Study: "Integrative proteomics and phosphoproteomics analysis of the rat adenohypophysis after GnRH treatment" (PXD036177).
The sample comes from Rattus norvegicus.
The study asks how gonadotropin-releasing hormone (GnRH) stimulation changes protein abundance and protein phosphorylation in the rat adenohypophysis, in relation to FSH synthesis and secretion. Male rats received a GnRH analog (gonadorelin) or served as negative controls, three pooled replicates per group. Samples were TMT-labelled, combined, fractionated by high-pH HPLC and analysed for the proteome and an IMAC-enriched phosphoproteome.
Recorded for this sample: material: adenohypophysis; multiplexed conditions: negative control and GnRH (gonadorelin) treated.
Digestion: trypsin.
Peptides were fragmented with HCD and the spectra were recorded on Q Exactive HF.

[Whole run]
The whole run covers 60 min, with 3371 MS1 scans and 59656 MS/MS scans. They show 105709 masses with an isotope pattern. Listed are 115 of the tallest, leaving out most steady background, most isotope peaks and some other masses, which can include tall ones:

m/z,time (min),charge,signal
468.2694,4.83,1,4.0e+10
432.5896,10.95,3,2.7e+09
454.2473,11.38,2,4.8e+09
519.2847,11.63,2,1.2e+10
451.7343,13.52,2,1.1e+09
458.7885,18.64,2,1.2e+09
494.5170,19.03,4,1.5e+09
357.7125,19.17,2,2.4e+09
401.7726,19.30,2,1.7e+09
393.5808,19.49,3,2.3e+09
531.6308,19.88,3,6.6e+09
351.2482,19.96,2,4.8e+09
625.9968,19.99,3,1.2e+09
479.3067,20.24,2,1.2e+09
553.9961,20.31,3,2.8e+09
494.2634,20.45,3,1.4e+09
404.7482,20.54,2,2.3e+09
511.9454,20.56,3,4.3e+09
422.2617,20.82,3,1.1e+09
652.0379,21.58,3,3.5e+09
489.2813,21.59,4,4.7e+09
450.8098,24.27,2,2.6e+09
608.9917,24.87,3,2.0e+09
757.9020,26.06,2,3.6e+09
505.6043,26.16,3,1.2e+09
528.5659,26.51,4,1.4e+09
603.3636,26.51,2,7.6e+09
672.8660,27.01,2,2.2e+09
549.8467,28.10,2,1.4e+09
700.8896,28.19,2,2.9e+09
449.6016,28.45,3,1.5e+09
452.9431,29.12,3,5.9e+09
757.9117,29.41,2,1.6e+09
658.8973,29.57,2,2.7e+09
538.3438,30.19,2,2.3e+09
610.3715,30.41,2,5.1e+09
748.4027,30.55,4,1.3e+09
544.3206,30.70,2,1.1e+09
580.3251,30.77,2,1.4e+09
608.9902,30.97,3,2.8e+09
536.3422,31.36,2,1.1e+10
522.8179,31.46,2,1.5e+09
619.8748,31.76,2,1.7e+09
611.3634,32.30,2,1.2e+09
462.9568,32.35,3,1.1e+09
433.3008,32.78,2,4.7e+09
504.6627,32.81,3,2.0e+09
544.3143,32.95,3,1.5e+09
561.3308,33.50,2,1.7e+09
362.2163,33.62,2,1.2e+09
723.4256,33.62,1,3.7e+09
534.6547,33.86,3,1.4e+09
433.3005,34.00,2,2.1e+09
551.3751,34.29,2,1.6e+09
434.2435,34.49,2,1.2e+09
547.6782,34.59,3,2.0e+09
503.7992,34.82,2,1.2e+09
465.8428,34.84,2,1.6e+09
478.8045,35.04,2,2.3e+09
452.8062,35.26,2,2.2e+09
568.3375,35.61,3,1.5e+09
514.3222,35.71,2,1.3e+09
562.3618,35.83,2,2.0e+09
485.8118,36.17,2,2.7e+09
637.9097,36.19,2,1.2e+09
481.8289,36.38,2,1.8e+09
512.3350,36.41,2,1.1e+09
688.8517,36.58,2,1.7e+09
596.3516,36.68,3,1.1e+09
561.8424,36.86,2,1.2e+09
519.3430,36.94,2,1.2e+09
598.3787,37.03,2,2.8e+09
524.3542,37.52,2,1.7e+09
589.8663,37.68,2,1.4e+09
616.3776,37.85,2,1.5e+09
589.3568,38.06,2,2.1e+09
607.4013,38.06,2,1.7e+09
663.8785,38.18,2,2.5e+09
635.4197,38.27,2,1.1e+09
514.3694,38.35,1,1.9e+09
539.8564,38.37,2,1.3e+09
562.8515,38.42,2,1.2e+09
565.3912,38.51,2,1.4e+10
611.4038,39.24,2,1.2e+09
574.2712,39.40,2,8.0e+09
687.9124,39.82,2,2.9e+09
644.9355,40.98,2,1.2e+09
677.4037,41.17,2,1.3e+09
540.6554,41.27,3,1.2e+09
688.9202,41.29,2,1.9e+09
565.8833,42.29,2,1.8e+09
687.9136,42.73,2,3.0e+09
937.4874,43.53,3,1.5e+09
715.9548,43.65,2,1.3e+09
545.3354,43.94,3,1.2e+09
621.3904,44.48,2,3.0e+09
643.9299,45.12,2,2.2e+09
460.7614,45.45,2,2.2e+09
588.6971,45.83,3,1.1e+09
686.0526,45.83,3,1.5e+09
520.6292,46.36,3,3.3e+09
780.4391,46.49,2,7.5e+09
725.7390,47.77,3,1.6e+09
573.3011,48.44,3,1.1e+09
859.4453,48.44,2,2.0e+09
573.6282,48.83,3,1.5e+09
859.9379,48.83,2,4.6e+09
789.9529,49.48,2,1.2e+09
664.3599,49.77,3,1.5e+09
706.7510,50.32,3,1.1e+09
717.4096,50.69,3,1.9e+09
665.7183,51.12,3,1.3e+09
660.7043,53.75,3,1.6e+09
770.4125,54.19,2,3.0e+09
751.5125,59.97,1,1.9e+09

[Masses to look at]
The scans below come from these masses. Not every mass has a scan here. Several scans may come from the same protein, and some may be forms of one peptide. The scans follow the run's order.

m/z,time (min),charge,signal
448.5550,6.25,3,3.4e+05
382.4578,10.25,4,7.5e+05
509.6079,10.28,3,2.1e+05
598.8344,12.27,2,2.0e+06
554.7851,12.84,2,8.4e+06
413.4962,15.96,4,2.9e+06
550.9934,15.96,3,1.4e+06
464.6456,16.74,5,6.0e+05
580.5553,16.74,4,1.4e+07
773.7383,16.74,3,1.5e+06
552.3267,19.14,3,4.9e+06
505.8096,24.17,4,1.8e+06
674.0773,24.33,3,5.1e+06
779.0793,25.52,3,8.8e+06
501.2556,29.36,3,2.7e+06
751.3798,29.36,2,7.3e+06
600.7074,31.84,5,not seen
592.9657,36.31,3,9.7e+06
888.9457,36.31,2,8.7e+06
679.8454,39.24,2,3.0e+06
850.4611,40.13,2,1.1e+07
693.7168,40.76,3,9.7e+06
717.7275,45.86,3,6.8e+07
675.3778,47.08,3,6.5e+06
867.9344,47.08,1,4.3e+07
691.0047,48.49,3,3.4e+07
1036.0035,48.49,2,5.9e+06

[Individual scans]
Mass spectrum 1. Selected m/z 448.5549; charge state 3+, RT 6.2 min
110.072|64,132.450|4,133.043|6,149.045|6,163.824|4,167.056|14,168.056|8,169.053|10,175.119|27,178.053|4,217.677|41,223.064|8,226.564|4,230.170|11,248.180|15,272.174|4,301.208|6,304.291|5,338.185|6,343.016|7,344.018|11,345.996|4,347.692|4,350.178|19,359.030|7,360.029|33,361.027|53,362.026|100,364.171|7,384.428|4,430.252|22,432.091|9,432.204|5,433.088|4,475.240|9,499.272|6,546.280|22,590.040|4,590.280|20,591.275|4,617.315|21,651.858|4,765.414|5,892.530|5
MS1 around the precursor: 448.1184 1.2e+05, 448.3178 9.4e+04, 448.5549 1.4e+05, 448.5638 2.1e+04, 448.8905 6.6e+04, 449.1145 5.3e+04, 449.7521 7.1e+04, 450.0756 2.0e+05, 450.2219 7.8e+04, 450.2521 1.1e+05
Top candidate: (tmt)-AEC(cam)HAAHYR (confidence 99%)
From: Voltage-dependent T-type calcium channel subunit alpha-1H (Cacna1h, Q9EQ60)
Ion assignments: {"110.072": "imm(H)", "175.119": "y1", "546.280": "y4", "430.252": "b2", "617.315": "y5", "590.280": "b3", "230.170": "cleaved tag", "475.240": "y3", "364.171": "b4++", "338.185": "y2", "133.043": "imm(C(cam))", "301.208": "b1"}

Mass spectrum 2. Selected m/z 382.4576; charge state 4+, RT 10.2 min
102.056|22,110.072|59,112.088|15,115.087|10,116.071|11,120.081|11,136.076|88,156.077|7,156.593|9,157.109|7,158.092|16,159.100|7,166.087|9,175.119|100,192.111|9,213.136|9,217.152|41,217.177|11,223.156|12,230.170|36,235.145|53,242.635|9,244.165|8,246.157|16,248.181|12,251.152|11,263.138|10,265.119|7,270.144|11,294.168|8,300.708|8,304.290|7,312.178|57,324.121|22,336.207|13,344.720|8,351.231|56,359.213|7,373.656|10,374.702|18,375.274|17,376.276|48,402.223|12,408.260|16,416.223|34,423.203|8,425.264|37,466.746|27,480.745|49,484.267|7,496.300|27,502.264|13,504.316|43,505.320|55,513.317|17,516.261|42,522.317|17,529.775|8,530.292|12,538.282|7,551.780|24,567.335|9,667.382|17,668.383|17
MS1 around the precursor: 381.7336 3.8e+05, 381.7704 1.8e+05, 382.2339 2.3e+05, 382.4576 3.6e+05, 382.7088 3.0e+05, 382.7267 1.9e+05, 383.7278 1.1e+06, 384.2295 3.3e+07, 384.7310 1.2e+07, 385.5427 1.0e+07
Top candidate: (tmt)-RTPSC(cam)EAALHR (confidence 99%)
From: Voltage-dependent T-type calcium channel subunit alpha-1H (Cacna1h, Q9EQ60)
Ion assignments: {"175.119": "y1", "110.072": "imm(H)", "312.178": "y2", "480.745": "b6++", "516.261": "b7++", "425.264": "y3", "230.170": "cleaved tag", "416.223": "b5++", "496.300": "y4", "551.780": "b8++", "102.056": "imm(E)", "158.092": "y1-NH3", "112.088": "imm(R-NH3)", "336.207": "b4++", "213.136": "y3++", "567.335": "y5", "156.593": "y2++", "244.165": "b2++", "294.168": "y2-H2O", "157.109": "y1-H2O"}

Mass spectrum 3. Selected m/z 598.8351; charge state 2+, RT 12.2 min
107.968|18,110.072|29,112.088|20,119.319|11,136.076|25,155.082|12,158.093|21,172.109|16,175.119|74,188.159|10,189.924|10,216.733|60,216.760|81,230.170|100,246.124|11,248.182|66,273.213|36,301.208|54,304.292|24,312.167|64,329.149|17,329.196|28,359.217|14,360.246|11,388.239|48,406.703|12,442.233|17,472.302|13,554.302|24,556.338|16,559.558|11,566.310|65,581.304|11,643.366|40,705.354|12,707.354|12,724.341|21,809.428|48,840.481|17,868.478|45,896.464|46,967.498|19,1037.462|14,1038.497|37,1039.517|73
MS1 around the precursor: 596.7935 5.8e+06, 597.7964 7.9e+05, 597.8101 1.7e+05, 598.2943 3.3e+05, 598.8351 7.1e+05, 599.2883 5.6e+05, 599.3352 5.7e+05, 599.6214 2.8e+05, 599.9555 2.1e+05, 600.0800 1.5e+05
Top candidate: (tmt)-ASPASPGAPGR (confidence 85%)
From: Voltage-dependent T-type calcium channel subunit alpha-1H (Cacna1h, Q9EQ60)
Ion assignments: {"230.170": "cleaved tag", "175.119": "y1", "312.167": "y3-NH3", "301.208": "b1", "388.239": "b2", "809.428": "y9", "896.464": "y10", "868.478": "b8", "643.366": "b5", "273.213": "a1", "329.196": "y3", "554.302": "y6", "158.093": "y1-NH3", "112.088": "imm(R-NH3)", "840.481": "a8", "556.338": "b4", "360.246": "a2"}

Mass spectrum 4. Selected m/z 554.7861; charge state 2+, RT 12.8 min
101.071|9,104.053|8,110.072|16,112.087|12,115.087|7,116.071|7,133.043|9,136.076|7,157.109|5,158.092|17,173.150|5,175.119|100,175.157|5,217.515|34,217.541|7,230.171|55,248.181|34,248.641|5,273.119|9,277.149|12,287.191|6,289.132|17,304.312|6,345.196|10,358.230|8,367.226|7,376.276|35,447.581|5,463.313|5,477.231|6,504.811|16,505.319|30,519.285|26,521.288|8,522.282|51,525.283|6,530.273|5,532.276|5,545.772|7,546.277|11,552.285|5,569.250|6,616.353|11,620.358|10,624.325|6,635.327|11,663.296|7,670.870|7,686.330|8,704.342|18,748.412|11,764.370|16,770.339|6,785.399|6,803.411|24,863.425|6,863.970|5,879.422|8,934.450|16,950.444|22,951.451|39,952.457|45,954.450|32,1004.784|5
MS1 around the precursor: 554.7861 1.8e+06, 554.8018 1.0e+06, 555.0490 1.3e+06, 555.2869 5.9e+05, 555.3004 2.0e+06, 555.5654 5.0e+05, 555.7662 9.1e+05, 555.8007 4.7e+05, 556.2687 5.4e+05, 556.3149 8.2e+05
Top candidate: (tmt)-DANSSVMR (confidence 95%)
From: Transportin 3 (Tnpo3, D4AAM0)
Ion assignments: {"175.119": "y1", "230.171": "cleaved tag", "803.411": "b6", "704.342": "b5", "158.092": "y1-NH3", "289.132": "y2-NH3", "764.370": "y7", "934.450": "b7", "112.087": "imm(R-NH3)", "546.277": "p-NH3++", "345.196": "b1", "273.119": "int. ANS", "104.053": "imm(M)", "686.330": "b5-H2O", "545.772": "p-H2O++", "785.399": "b6-H2O", "530.273": "b3", "157.109": "y1-H2O"}

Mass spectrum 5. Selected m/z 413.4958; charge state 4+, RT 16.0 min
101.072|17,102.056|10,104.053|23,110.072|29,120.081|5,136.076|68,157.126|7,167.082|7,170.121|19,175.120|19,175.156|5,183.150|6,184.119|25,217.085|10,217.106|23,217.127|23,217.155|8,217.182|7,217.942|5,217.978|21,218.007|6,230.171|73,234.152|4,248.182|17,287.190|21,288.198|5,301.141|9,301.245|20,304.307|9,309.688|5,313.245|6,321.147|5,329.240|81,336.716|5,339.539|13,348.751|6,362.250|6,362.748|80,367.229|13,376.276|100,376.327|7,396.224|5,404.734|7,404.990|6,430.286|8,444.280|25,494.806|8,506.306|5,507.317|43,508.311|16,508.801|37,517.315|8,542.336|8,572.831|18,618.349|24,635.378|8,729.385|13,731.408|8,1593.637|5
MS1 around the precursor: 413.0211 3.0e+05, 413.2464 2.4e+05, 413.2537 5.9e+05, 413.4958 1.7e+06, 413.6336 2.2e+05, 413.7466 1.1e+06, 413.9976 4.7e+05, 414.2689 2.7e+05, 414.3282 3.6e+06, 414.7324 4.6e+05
Top candidate: (tmt)-HK(tmt)YEQMK(tmt) (confidence 99%)
From: Taxilin gamma (Txlng, A0A0G2QC39)
Ion assignments: {"376.276": "y1", "362.748": "b2++", "230.171": "cleaved tag", "136.076": "imm(Y)", "507.317": "y2", "508.801": "b4++", "110.072": "imm(H)", "184.119": "b1++", "444.280": "b3++", "618.349": "y3-NH3", "104.053": "imm(M)", "572.831": "b5++", "101.072": "imm(Q)", "367.229": "b1", "339.539": "b4+++", "102.056": "imm(E)", "635.378": "y3"}

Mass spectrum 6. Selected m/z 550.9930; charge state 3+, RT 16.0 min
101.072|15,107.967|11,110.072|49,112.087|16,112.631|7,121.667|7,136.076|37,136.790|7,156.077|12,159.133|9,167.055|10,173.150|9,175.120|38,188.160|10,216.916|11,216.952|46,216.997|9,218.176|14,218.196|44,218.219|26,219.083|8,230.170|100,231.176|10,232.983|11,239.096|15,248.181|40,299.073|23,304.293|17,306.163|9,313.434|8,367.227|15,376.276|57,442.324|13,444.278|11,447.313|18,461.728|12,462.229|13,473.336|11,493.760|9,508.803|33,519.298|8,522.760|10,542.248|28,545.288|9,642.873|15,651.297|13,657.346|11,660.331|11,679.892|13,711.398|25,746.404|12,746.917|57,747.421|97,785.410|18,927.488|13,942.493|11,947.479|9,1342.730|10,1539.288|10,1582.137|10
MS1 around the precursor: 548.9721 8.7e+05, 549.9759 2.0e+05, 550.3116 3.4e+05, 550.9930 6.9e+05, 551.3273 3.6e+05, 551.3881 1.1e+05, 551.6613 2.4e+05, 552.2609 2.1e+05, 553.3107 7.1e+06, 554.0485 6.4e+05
Same neutral mass as scan 5, in a different charge state and at about the same time. Shared peaks include scan 5's b1, b3++, b4++ and y1.
Top candidate: (tmt)-HK(tmt)YEQMK(tmt) (confidence 95%)
From: Taxilin gamma (Txlng, A0A0G2QC39)
Ion assignments: {"230.170": "cleaved tag", "376.276": "y1", "110.072": "imm(H)", "136.076": "imm(Y)", "508.803": "b4++", "642.873": "y6++", "367.227": "b1", "101.072": "imm(Q)", "927.488": "y5", "746.404": "y4-H2O", "444.278": "b3++"}

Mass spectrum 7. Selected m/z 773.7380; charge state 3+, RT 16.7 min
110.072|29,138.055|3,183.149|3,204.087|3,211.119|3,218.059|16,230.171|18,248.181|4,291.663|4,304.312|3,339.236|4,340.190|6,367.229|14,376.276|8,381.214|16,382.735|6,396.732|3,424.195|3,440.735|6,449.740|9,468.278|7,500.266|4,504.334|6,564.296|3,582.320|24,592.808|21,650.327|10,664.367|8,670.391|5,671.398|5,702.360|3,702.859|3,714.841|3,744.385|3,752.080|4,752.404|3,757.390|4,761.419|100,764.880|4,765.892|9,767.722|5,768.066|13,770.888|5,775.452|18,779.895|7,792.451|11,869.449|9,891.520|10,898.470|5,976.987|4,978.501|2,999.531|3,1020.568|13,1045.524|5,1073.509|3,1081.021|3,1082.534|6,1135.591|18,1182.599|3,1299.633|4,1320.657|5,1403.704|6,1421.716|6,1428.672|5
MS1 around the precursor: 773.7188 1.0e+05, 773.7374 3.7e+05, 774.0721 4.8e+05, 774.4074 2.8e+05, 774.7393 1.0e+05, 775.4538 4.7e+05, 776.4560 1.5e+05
Top candidate: (tmt)-HTNPIVEN(deam)GQTHPC(cam)QK(tmt) (confidence 99%)
From: Transportin 3 (Tnpo3, D4AAM0)
Ion assignments: {"761.419": "y4", "110.072": "imm(H)", "582.320": "b3", "592.808": "y8++", "1135.591": "b8", "230.171": "cleaved tag", "381.214": "y4++", "367.229": "b1", "1020.568": "b7", "768.066": "p-NH3+++", "792.451": "b5", "891.520": "b6", "650.327": "y9++", "449.740": "y5++", "869.449": "y13++", "376.276": "y1", "664.367": "y3", "779.895": "b12++", "468.278": "b2", "1403.704": "b11-H2O", "340.190": "b4++", "504.334": "y2", "1421.716": "b11", "770.888": "b12-H2O++", "898.470": "y5", "1428.672": "y10", "976.987": "y15++", "339.236": "a1", "500.266": "y6++", "1299.633": "y9", "291.663": "b3++", "714.841": "y10++", "702.859": "b11-NH3++", "424.195": "int. GQTH", "396.732": "b5++", "744.385": "y4-NH3", "564.296": "y7++", "702.360": "b11-H2O++", "999.531": "y6"}

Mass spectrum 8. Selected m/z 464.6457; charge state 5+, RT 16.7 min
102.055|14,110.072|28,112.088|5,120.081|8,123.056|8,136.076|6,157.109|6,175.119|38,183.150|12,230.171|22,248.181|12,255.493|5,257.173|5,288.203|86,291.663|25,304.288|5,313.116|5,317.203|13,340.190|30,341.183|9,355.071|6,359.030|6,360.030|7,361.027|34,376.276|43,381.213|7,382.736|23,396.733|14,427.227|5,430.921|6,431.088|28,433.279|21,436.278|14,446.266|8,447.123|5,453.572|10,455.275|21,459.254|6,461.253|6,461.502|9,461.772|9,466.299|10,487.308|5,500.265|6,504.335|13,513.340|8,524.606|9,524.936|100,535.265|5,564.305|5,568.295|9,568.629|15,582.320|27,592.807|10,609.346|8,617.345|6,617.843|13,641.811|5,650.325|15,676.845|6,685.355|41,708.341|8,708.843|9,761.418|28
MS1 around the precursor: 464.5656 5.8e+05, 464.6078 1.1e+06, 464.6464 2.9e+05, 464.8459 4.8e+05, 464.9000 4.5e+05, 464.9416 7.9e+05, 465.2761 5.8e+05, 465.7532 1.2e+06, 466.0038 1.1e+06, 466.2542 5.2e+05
Same neutral mass as scan 7, in a different charge state and at about the same time. Shared peaks include that scan's b5++, y1, y2, y4, y4++, y6++, y8++ and y9++.
Top candidate: (tmt)-HTNPIVEN(deam)GQTHPC(cam)QK(tmt) (confidence 95%)
From: Transportin 3 (Tnpo3, D4AAM0)
Ion assignments: {"376.276": "y1", "340.190": "b4++", "761.418": "y4", "110.072": "imm(H)", "582.320": "b3", "291.663": "b3++", "230.171": "cleaved tag", "650.325": "y9++", "102.055": "imm(E)", "396.733": "b5++", "504.335": "y2", "592.807": "y8++", "568.295": "b8++", "446.266": "b6++", "381.213": "y4++", "500.265": "y6++", "487.308": "y2-NH3", "641.811": "y9-NH3++"}

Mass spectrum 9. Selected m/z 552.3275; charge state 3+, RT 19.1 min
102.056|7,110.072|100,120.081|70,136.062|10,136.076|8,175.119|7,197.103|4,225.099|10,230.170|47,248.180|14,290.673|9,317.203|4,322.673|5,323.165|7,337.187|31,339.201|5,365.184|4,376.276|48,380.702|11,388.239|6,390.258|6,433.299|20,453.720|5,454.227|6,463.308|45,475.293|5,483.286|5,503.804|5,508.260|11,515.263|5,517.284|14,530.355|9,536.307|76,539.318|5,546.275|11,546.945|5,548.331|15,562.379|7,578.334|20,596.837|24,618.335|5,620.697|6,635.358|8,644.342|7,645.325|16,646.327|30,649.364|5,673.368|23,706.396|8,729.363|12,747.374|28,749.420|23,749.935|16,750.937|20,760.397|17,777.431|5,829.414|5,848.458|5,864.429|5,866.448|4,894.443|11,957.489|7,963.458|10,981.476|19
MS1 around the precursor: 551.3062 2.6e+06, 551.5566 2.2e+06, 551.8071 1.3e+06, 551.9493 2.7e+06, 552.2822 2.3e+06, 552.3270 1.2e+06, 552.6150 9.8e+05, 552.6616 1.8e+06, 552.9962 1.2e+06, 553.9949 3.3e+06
Top candidate: (tmt)-NRPPLAAGAN(deam)SK(tmt) (confidence 99%)
From: Lamina-associated polypeptide 2, isoform beta (Tmpo, Q62733)
Ion assignments: {"376.276": "y1", "230.170": "cleaved tag", "463.308": "y2", "596.837": "b10++", "578.334": "y3", "760.397": "y6-NH3", "380.702": "y6-NH3++", "290.673": "b3-NH3++", "706.396": "y5", "649.364": "y4", "503.804": "b8++", "539.318": "b9++", "483.286": "b2-NH3", "339.201": "b4-NH3++", "475.293": "b7++", "777.431": "y6", "848.458": "y7"}

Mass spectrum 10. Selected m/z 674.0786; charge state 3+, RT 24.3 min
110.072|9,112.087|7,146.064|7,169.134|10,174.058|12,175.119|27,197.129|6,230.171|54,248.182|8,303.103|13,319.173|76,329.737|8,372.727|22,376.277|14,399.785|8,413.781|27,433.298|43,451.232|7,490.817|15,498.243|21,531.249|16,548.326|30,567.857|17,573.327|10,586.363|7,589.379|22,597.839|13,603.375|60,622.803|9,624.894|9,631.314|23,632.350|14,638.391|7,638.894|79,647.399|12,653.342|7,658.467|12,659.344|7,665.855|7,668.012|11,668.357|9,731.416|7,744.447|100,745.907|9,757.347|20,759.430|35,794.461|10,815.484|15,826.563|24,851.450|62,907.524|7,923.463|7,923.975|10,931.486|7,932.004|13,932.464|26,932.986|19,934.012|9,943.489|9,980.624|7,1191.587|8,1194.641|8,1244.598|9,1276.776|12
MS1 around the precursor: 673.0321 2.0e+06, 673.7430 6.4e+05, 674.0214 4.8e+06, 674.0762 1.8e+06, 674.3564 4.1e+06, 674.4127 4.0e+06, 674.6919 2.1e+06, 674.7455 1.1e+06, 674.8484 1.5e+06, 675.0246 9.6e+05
Top candidate: (tmt)-AK(tmt)PAPGPGAAPVDGK(tmt) (confidence 99%)
From: U3 small nucleolar RNA-interacting protein 2 (Rrp9, F7EPW8)
Ion assignments: {"744.447": "y5", "638.894": "b10++", "603.375": "b9++", "230.171": "cleaved tag", "433.298": "y2", "548.326": "y3", "413.781": "b4++", "826.563": "b4", "372.727": "y5++", "567.857": "b8++", "490.817": "b6++", "815.484": "y6", "376.277": "y1", "597.839": "y11++", "658.467": "b2", "1276.776": "b10", "647.399": "y4", "169.134": "int. PV-CO", "794.461": "b13++", "329.737": "b2++", "980.624": "b6", "451.232": "int. PGPGAA", "197.129": "int. PV"}

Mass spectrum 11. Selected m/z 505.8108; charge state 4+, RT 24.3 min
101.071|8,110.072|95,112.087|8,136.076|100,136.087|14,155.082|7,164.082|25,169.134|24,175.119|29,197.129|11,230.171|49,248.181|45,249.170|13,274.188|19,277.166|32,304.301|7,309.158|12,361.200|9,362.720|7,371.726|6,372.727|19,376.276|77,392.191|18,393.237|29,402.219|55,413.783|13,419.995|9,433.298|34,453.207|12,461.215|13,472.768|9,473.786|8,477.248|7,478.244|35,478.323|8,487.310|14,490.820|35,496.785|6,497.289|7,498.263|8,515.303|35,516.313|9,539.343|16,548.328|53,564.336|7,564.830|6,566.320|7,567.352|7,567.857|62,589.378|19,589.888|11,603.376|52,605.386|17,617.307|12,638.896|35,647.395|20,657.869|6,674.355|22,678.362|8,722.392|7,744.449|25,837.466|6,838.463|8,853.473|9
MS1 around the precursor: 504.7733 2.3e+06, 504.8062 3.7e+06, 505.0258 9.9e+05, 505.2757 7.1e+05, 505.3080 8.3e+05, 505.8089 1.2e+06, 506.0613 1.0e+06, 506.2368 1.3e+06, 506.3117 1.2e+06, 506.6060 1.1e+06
The same neutral mass as scan 10, at another charge and at about the same time. The peaks in common include that scan's b9++, b10++, y1, y2, y3, y4, y5 and y5++.
Top candidate: (tmt)-AK(tmt)PAPGPGAAPVDGK(tmt) (confidence 99%)
From: U3 small nucleolar RNA-interacting protein 2 (Rrp9, F7EPW8)
Ion assignments: {"376.276": "y1", "567.857": "b8++", "548.328": "y3", "603.376": "b9++", "230.171": "cleaved tag", "638.896": "b10++", "490.820": "b6++", "433.298": "y2", "744.449": "y5", "647.395": "y4", "372.727": "y5++", "539.343": "b7++", "413.783": "b4++", "309.158": "int. PGPG", "477.248": "int. PAPGPG"}

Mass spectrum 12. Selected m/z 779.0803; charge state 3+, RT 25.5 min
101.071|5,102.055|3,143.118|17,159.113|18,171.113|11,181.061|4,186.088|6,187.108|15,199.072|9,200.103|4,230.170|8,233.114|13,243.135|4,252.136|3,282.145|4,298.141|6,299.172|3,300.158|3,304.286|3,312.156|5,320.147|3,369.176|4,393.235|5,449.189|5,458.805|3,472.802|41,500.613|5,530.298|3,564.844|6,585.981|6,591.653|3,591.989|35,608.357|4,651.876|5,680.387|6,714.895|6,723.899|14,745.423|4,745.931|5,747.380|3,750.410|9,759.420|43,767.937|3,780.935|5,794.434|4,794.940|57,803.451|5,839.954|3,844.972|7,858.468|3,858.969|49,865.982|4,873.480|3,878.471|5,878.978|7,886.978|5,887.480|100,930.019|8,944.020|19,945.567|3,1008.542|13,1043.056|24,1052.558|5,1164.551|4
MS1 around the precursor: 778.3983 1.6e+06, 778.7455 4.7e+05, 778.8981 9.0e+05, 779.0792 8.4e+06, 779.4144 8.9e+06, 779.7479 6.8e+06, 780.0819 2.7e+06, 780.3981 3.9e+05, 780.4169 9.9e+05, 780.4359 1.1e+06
Top candidate: (tmt)-SAAQK(tmt)PSSSGSAAQGIESVD (confidence 99%)
From: Taxilin gamma (Txlng, A0A0G2QC39)
Ion assignments: {"887.480": "b15++", "794.940": "b13++", "858.969": "b14++", "759.420": "b12++", "472.802": "b5++", "1043.056": "b18-H2O++", "944.020": "b16++", "159.113": "int. SV-CO", "143.118": "int. GI-CO", "187.108": "int. SV", "723.899": "b11++", "1008.542": "b17++", "233.114": "y2", "171.113": "int. GI", "750.410": "b12-H2O++", "230.170": "cleaved tag", "878.978": "b15-H2O++ isotope", "564.844": "b7++", "714.895": "b11-H2O++", "680.387": "b10++", "186.088": "int. QG", "449.189": "y4", "651.876": "b9++", "101.071": "imm(Q)", "878.471": "b15-H2O++", "200.103": "int. AQ", "282.145": "int. GIE-H2O", "608.357": "b8++", "243.135": "int. IE", "320.147": "y3", "102.055": "imm(E)", "299.172": "int. QGI", "300.158": "int. GIE"}

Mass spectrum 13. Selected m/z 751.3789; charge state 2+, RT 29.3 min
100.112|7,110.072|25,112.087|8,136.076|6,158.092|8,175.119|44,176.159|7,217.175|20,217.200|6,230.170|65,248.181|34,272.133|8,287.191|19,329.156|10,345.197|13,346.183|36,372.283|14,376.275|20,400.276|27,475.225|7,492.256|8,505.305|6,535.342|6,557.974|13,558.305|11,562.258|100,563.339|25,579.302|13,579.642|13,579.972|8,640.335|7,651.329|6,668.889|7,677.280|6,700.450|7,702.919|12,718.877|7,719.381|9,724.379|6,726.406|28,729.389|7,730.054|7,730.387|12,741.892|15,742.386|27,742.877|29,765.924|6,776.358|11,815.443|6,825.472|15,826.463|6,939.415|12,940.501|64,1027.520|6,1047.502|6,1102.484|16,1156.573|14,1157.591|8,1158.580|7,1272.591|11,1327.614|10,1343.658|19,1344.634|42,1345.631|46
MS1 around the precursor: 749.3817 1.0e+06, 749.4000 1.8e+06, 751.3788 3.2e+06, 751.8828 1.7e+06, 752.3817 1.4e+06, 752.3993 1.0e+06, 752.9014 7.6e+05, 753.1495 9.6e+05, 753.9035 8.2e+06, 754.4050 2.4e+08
Top candidate: (tmt)-GLYYVDSEGNR (confidence 99%)
From: Proteasome subunit beta type-5 (Psmb5, P28075)
Ion assignments: {"562.258": "y5", "230.170": "cleaved tag", "940.501": "b6", "175.119": "y1", "346.183": "y3", "726.406": "b4", "400.276": "b2", "563.339": "b3", "287.191": "b1", "1102.484": "y9", "825.472": "b5", "372.283": "a2", "1156.573": "b8", "939.415": "y8", "776.358": "y7", "329.156": "y3-NH3", "112.087": "imm(R-NH3)", "272.133": "y2-NH3", "158.092": "y1-NH3", "475.225": "y4", "677.280": "y6", "535.342": "a3", "136.076": "imm(Y)", "1027.520": "b7"}

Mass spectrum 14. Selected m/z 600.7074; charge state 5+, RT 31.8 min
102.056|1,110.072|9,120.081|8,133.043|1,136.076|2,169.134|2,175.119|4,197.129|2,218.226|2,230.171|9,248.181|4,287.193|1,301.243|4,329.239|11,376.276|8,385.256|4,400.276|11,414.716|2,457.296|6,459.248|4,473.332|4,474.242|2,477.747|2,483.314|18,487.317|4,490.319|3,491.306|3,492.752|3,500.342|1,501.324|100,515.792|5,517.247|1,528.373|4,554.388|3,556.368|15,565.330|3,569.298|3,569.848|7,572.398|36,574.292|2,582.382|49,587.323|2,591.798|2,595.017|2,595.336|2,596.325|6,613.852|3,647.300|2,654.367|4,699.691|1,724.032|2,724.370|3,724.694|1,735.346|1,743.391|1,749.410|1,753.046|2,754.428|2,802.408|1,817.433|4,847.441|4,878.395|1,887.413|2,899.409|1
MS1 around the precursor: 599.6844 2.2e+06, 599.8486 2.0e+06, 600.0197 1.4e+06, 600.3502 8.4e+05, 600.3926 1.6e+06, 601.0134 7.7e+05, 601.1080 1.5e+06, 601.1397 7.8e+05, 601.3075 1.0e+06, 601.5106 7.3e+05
Top candidate: (tmt)-GPPDFSSDEEREPTPVLGSGASVGR(me)GR (confidence 35%)
From: Lamina-associated polypeptide 2, isoform beta (Tmpo, Q62733), if the peptide is right
Ion assignments: {"230.171": "cleaved tag", "120.081": "imm(F)", "596.325": "b4", "515.792": "y11++", "459.248": "y10++", "175.119": "y1", "613.852": "y13++", "724.370": "y21+++ isotope", "565.330": "y12++", "887.413": "b14++", "724.032": "y21+++", "753.046": "y22+++", "287.193": "b1", "878.395": "b14-H2O++", "743.391": "b5", "102.056": "imm(E)"}

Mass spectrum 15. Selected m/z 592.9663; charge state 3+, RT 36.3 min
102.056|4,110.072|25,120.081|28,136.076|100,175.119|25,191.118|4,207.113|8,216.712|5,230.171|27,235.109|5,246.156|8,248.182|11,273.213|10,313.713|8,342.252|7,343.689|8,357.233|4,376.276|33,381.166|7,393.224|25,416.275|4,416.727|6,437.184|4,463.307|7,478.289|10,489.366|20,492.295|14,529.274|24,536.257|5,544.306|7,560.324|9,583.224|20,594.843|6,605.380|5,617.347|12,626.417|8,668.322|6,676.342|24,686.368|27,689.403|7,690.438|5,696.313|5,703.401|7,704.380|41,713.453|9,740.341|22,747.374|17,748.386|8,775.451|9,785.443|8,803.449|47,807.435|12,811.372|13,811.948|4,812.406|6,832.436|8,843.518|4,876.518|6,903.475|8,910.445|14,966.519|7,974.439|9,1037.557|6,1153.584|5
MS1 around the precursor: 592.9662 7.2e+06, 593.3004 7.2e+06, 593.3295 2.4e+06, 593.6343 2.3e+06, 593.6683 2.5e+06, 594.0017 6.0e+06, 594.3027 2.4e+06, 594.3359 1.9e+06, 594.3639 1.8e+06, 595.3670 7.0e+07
Top candidate: (tmt)-SVGSGSVYAFGVM(ox)DR (confidence 99%)
From: Proteasome subunit beta type-5 (Psmb5, P28075)
Ion assignments: {"136.076": "imm(Y)", "803.449": "b7", "704.380": "b6", "120.081": "imm(F)", "230.171": "cleaved tag", "686.368": "b6-H2O", "175.119": "y1", "676.342": "y6-CH4SO", "529.274": "y5-CH4SO", "740.341": "y6", "910.445": "y8-CH4SO", "811.372": "y7", "617.347": "b5", "560.324": "b4", "775.451": "a7", "974.439": "y8", "207.113": "int. YA-CO", "785.443": "b7-H2O", "966.519": "b8", "1037.557": "b9", "235.109": "int. YA", "536.257": "y4", "437.184": "y3", "416.275": "b2"}

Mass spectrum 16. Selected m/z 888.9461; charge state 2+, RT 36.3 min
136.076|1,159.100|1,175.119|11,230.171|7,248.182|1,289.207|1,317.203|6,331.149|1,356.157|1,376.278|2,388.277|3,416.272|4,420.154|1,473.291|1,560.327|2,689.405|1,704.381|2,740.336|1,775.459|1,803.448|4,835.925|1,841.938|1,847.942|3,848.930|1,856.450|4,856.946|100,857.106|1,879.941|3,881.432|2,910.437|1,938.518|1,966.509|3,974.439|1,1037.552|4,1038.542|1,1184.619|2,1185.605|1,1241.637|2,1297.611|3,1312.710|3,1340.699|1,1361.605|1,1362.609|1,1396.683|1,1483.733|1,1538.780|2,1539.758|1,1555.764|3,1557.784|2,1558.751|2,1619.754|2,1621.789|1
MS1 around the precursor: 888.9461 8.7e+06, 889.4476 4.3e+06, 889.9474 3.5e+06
The same neutral mass as scan 15, in a different charge state and at about the same time. Shared peaks include that scan's b4, b6, b7, b8, b9, y1, y6 and y8.
Top candidate: (tmt)-SVGSGSVYAFGVM(ox)DR (confidence 99%)
From: Proteasome subunit beta type-5 (Psmb5, P28075)
Ion assignments: {"856.946": "p-CH4SO++", "175.119": "y1", "230.171": "cleaved tag", "317.203": "b1", "803.448": "b7", "416.272": "b2", "1037.552": "b9", "1312.710": "a12", "966.509": "b8", "1297.611": "y13-CH4SO", "879.941": "p-H2O++", "388.277": "a2", "1184.619": "b10", "704.381": "b6", "560.327": "b4", "1241.637": "b11", "1538.780": "b14-CH4SO", "473.291": "b3", "938.518": "a8", "1362.609": "y13 isotope", "1396.683": "y14-CH4SO", "974.439": "y8", "289.207": "a1", "420.154": "y3-NH3", "1361.605": "y13", "1340.699": "b12", "740.336": "y6", "136.076": "imm(Y)"}

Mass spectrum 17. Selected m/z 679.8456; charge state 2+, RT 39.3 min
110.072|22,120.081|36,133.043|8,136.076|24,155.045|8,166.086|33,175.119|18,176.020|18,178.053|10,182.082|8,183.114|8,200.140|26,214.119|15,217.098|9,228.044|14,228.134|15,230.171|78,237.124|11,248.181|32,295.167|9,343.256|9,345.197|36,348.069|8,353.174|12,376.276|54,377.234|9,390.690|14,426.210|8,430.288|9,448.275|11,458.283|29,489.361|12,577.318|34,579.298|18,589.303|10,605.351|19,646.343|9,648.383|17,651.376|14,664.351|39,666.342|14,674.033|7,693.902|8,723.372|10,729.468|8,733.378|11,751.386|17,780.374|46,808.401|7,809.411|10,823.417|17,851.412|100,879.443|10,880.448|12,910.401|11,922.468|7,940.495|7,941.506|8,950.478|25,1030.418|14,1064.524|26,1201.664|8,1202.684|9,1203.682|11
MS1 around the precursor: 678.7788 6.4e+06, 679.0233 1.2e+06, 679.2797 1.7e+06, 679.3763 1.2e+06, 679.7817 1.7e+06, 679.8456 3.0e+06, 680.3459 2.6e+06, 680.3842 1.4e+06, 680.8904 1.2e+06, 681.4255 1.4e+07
Top candidate: (tmt)-DAYSGGAVNLY (confidence 99%)
From: Proteasome subunit beta type-5 (Psmb5, P28075)
Ion assignments: {"851.412": "b7", "230.171": "cleaved tag", "780.374": "b6", "345.197": "b1", "1064.524": "b9", "950.478": "b8", "136.076": "imm(Y)", "579.298": "b3", "823.417": "a7", "228.134": "int. GAV", "295.167": "y2", "182.082": "y1"}

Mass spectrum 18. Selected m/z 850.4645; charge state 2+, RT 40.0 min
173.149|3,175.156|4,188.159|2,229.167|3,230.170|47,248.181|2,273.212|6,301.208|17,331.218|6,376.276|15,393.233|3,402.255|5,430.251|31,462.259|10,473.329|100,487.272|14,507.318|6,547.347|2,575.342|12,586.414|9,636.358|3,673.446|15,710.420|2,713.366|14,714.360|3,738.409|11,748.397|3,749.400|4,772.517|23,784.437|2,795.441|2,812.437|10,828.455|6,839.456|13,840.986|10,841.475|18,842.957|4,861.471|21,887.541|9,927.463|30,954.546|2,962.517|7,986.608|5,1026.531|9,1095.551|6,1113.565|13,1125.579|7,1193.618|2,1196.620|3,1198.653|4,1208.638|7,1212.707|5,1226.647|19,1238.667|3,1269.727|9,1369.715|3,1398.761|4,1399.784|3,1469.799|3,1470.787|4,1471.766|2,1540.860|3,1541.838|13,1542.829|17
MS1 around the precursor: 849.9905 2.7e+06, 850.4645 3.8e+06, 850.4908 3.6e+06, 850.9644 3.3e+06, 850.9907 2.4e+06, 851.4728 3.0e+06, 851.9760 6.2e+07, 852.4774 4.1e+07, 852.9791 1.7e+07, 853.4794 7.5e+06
Top candidate: (tmt)-TMLYTPQEMK(tmt) (confidence 99%)
From: RuvB-like 1 (Ruvbl1, P60123)
Ion assignments: {"230.170": "cleaved tag", "861.471": "y5", "376.276": "y1", "839.456": "b5", "575.342": "b3", "738.409": "b4", "462.259": "b2", "962.517": "y6", "1125.579": "y7", "331.218": "b1", "507.318": "y2", "1238.667": "y8", "636.358": "y3", "1369.715": "y9", "547.347": "a3", "1193.618": "b8"}

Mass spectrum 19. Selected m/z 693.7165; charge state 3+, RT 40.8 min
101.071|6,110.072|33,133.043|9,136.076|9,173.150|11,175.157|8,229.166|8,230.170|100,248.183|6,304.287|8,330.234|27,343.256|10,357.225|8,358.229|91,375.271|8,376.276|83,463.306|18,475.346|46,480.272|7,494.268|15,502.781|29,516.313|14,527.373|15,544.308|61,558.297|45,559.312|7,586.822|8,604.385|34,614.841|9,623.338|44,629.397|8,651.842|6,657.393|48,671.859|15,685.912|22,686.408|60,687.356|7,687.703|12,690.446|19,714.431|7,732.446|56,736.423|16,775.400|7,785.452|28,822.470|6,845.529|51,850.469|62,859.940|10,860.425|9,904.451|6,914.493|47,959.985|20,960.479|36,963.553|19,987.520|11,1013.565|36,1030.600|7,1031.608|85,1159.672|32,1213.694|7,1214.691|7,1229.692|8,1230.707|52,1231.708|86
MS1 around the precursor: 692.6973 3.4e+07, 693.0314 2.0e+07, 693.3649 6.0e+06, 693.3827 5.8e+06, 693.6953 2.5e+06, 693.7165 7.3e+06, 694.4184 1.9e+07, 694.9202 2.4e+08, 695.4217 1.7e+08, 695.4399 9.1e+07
Top candidate: unidentified

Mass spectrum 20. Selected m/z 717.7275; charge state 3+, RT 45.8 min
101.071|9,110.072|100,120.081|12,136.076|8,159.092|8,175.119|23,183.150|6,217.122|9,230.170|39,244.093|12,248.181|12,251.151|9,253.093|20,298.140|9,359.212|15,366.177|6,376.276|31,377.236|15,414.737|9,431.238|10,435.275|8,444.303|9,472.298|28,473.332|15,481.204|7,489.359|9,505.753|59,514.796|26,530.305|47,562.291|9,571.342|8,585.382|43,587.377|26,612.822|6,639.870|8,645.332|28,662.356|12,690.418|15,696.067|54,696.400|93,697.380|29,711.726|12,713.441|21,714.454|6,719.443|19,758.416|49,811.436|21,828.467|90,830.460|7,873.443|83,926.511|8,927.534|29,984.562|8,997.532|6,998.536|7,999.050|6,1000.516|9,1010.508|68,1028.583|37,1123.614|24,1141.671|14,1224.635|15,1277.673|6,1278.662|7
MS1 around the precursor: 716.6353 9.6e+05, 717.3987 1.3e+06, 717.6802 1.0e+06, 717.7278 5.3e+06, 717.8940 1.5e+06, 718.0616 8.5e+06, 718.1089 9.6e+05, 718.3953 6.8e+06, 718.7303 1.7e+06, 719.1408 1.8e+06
Top candidate: (tmt)-EIIQDVTLHDLDVANAR (confidence 99%)
From: RuvB-like 1 (Ruvbl1, P60123)
Ion assignments: {"110.072": "imm(H)", "828.467": "b5", "873.443": "y8", "1010.508": "y9", "505.753": "y9++", "758.416": "y7", "530.305": "y5", "585.382": "b3", "230.170": "cleaved tag", "1028.583": "b7", "927.534": "b6", "697.380": "b10++", "472.298": "b2", "645.332": "y6", "175.119": "y1", "811.436": "b12++", "713.441": "b4", "253.093": "int. HD", "1224.635": "y11", "359.212": "b1", "1141.671": "b8", "662.356": "y12++", "244.093": "int. QD", "711.726": "p-H2O+++", "431.238": "y4", "251.151": "int. LH", "101.071": "imm(Q)", "444.303": "a2", "639.870": "b9++", "481.204": "int. HDLD", "612.822": "y11++", "366.177": "int. LHD"}

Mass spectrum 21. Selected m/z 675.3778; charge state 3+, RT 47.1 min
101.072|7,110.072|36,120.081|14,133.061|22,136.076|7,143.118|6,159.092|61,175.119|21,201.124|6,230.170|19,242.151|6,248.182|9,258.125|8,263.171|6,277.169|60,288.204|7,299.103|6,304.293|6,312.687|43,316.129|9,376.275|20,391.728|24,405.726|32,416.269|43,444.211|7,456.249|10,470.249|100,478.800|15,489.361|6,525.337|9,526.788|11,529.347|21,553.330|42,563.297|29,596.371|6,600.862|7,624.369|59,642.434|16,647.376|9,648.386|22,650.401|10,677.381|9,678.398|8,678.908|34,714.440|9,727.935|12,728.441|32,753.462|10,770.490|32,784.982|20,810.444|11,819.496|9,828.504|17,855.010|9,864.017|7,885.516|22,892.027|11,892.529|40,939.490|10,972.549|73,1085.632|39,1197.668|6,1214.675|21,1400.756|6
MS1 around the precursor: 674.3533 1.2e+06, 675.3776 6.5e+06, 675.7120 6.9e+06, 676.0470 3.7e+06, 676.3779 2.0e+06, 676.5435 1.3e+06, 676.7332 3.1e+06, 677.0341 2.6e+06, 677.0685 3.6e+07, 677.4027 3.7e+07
Top candidate: (tmt)-SVHAWEISDQLLQIR (confidence 99%)
From: Transportin 3 (Tnpo3, D4AAM0)
Ion assignments: {"470.249": "b6++", "972.549": "y8", "159.092": "imm(W)", "277.169": "b3++", "624.369": "b4", "416.269": "b2", "312.687": "b4++", "553.330": "b3", "1085.632": "y9", "110.072": "imm(H)", "405.726": "b5++", "770.490": "y6", "885.516": "y7", "529.347": "y4", "1214.675": "y10", "175.119": "y1", "230.170": "cleaved tag", "642.434": "y5", "810.444": "b5", "526.788": "b7++", "753.462": "y6-NH3", "939.490": "b6", "316.129": "int. WE", "525.337": "a3", "258.125": "int. AW", "288.204": "y2", "101.072": "imm(Q)", "444.211": "int. ISDQ", "1400.756": "y11", "242.151": "int. QL", "596.371": "a4", "201.124": "int. IS"}

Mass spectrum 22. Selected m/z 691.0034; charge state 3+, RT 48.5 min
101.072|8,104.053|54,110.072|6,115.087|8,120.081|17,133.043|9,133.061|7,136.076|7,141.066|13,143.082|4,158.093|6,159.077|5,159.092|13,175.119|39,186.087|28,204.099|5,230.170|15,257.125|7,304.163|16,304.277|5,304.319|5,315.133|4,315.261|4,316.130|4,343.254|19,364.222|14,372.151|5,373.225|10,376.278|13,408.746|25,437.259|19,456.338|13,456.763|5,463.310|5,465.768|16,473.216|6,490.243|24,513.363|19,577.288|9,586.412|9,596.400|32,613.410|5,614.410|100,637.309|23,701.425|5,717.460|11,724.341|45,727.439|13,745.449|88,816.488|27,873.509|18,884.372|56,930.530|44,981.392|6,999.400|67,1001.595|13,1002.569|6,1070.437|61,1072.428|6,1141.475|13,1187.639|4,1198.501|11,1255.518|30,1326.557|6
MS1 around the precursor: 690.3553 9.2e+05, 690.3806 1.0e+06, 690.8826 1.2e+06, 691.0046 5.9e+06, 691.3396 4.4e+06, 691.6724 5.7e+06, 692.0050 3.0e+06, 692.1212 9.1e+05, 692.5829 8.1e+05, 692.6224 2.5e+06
Top candidate: (tmt)-LLGTMAGGAADC(cam)SFWER (confidence 99%)
From: Proteasome subunit beta type-5 (Psmb5, P28075)
Ion assignments: {"614.410": "b4", "745.449": "b5", "999.400": "y7", "1070.437": "y8", "884.372": "y6", "104.053": "imm(M)", "724.341": "y5", "930.530": "b8", "175.119": "y1", "596.400": "b4-H2O", "1255.518": "y11", "186.087": "int. AGG", "816.488": "b6", "490.243": "y3", "637.309": "y4", "343.254": "b1", "513.363": "b3", "873.509": "b7", "120.081": "imm(F)", "304.163": "y2", "230.170": "cleaved tag", "159.092": "imm(W)", "456.338": "b2", "1141.475": "y9", "727.439": "b5-H2O", "141.066": "int. GT-H2O", "1198.501": "y10", "133.043": "imm(C(cam))", "586.412": "a4", "115.087": "int. AA-CO", "257.125": "int. AGGA", "981.392": "y7-H2O", "1326.557": "y12", "158.093": "y1-NH3", "473.216": "y3-NH3", "159.077": "int. GT", "1187.639": "b11", "315.261": "a1", "143.082": "int. AA", "315.133": "int. GAAD", "316.130": "int. WE"}

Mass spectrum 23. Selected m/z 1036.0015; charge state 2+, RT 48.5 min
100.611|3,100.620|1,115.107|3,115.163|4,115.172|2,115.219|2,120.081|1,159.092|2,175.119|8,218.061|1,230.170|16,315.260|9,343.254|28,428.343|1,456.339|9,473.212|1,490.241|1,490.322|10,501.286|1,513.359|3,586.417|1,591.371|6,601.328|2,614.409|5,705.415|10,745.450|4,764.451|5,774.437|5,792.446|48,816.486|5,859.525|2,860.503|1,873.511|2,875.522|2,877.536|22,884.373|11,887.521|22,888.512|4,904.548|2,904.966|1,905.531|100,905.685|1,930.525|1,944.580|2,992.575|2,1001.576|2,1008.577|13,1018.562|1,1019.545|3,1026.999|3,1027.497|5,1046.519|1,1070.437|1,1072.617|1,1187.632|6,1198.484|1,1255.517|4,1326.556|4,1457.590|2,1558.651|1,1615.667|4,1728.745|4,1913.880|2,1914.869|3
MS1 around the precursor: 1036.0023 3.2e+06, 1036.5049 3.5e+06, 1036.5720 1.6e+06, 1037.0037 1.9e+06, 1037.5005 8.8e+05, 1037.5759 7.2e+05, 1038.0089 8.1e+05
The same neutral mass as scan 22, at another charge and at about the same time. Recurring here: scan 22's b8, b11, y1, y3, y6, y8, y11 and y12.
Top candidate: (tmt)-LLGTMAGGAADC(cam)SFWER (confidence 99%)
From: Proteasome subunit beta type-5 (Psmb5, P28075)
Ion assignments: {"343.254": "b1", "230.170": "cleaved tag", "884.373": "y6", "315.260": "a1", "456.339": "b2", "175.119": "y1", "1187.632": "b11", "614.409": "b4", "1027.497": "p-NH3++", "816.486": "b6", "745.450": "b5", "1615.667": "y15", "1255.517": "y11", "1728.745": "y16", "1326.556": "y12", "513.359": "b3", "1026.999": "p-H2O++", "1457.590": "y13", "159.092": "imm(W)", "1001.576": "b9", "873.511": "b7", "586.417": "a4", "120.081": "imm(F)", "1558.651": "y14", "428.343": "a2", "490.241": "y3", "1070.437": "y8", "473.212": "y3-NH3", "930.525": "b8"}

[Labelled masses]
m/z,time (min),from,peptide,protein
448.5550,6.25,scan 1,(tmt)-AEC(cam)HAAHYR,Cacna1h
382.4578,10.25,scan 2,(tmt)-RTPSC(cam)EAALHR,Cacna1h
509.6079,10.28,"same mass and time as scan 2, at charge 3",(tmt)-RTPSC(cam)EAALHR,Cacna1h
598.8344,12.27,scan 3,(tmt)-ASPASPGAPGR,Cacna1h
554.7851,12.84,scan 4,(tmt)-DANSSVMR,Tnpo3
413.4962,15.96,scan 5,(tmt)-HK(tmt)YEQMK(tmt),Txlng
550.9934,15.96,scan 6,(tmt)-HK(tmt)YEQMK(tmt),Txlng
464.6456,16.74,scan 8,(tmt)-HTNPIVEN(deam)GQTHPC(cam)QK(tmt),Tnpo3
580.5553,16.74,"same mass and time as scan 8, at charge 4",(tmt)-HTNPIVEN(deam)GQTHPC(cam)QK(tmt),Tnpo3
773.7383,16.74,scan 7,(tmt)-HTNPIVEN(deam)GQTHPC(cam)QK(tmt),Tnpo3
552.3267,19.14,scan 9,(tmt)-NRPPLAAGAN(deam)SK(tmt),Tmpo
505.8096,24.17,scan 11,(tmt)-AK(tmt)PAPGPGAAPVDGK(tmt),Rrp9
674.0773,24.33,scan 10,(tmt)-AK(tmt)PAPGPGAAPVDGK(tmt),Rrp9
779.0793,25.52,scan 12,(tmt)-SAAQK(tmt)PSSSGSAAQGIESVD,Txlng
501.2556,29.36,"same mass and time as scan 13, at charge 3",(tmt)-GLYYVDSEGNR,Psmb5
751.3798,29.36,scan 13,(tmt)-GLYYVDSEGNR,Psmb5
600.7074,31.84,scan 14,(tmt)-GPPDFSSDEEREPTPVLGSGASVGR(me)GR (only a guess),"Tmpo, if the peptide is right"
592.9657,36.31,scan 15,(tmt)-SVGSGSVYAFGVM(ox)DR,Psmb5
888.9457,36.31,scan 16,(tmt)-SVGSGSVYAFGVM(ox)DR,Psmb5
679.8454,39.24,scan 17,(tmt)-DAYSGGAVNLY,Psmb5
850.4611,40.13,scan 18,(tmt)-TMLYTPQEMK(tmt),Ruvbl1
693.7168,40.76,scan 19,unassigned,-
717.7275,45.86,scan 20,(tmt)-EIIQDVTLHDLDVANAR,Ruvbl1
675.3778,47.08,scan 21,(tmt)-SVHAWEISDQLLQIR,Tnpo3
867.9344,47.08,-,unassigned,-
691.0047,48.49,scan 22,(tmt)-LLGTMAGGAADC(cam)SFWER,Psmb5
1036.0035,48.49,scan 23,(tmt)-LLGTMAGGAADC(cam)SFWER,Psmb5

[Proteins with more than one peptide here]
- Scans 1, 2 and 3: 3 peptides of Voltage-dependent T-type calcium channel subunit alpha-1H (Cacna1h, Q9EQ60). These scans cover residues 28-38, 1482-1490 and 2226-2236 of its 2359 residues.
- Scans 4, 7, 8 and 21: 3 peptides of Transportin 3 (Tnpo3, D4AAM0). These scans cover residues 40-54, 621-636 and 790-797 of its 923 residues.
- Scans 5, 6 and 12: 2 peptides of Taxilin gamma (Txlng, A0A0G2QC39). These scans cover residues 341-347 and 511-530 of its 530 residues.
- Scans 13, 15, 16, 17, 22 and 23: 4 peptides of Proteasome subunit beta type-5 (Psmb5, P28075). These scans cover residues 100-116, 169-179, 186-200 and 226-236 of its 263 residues.
- Scans 18 and 20: 2 peptides of RuvB-like 1 (Ruvbl1, P60123). These scans cover residues 233-249 and 363-372 of its 456 residues.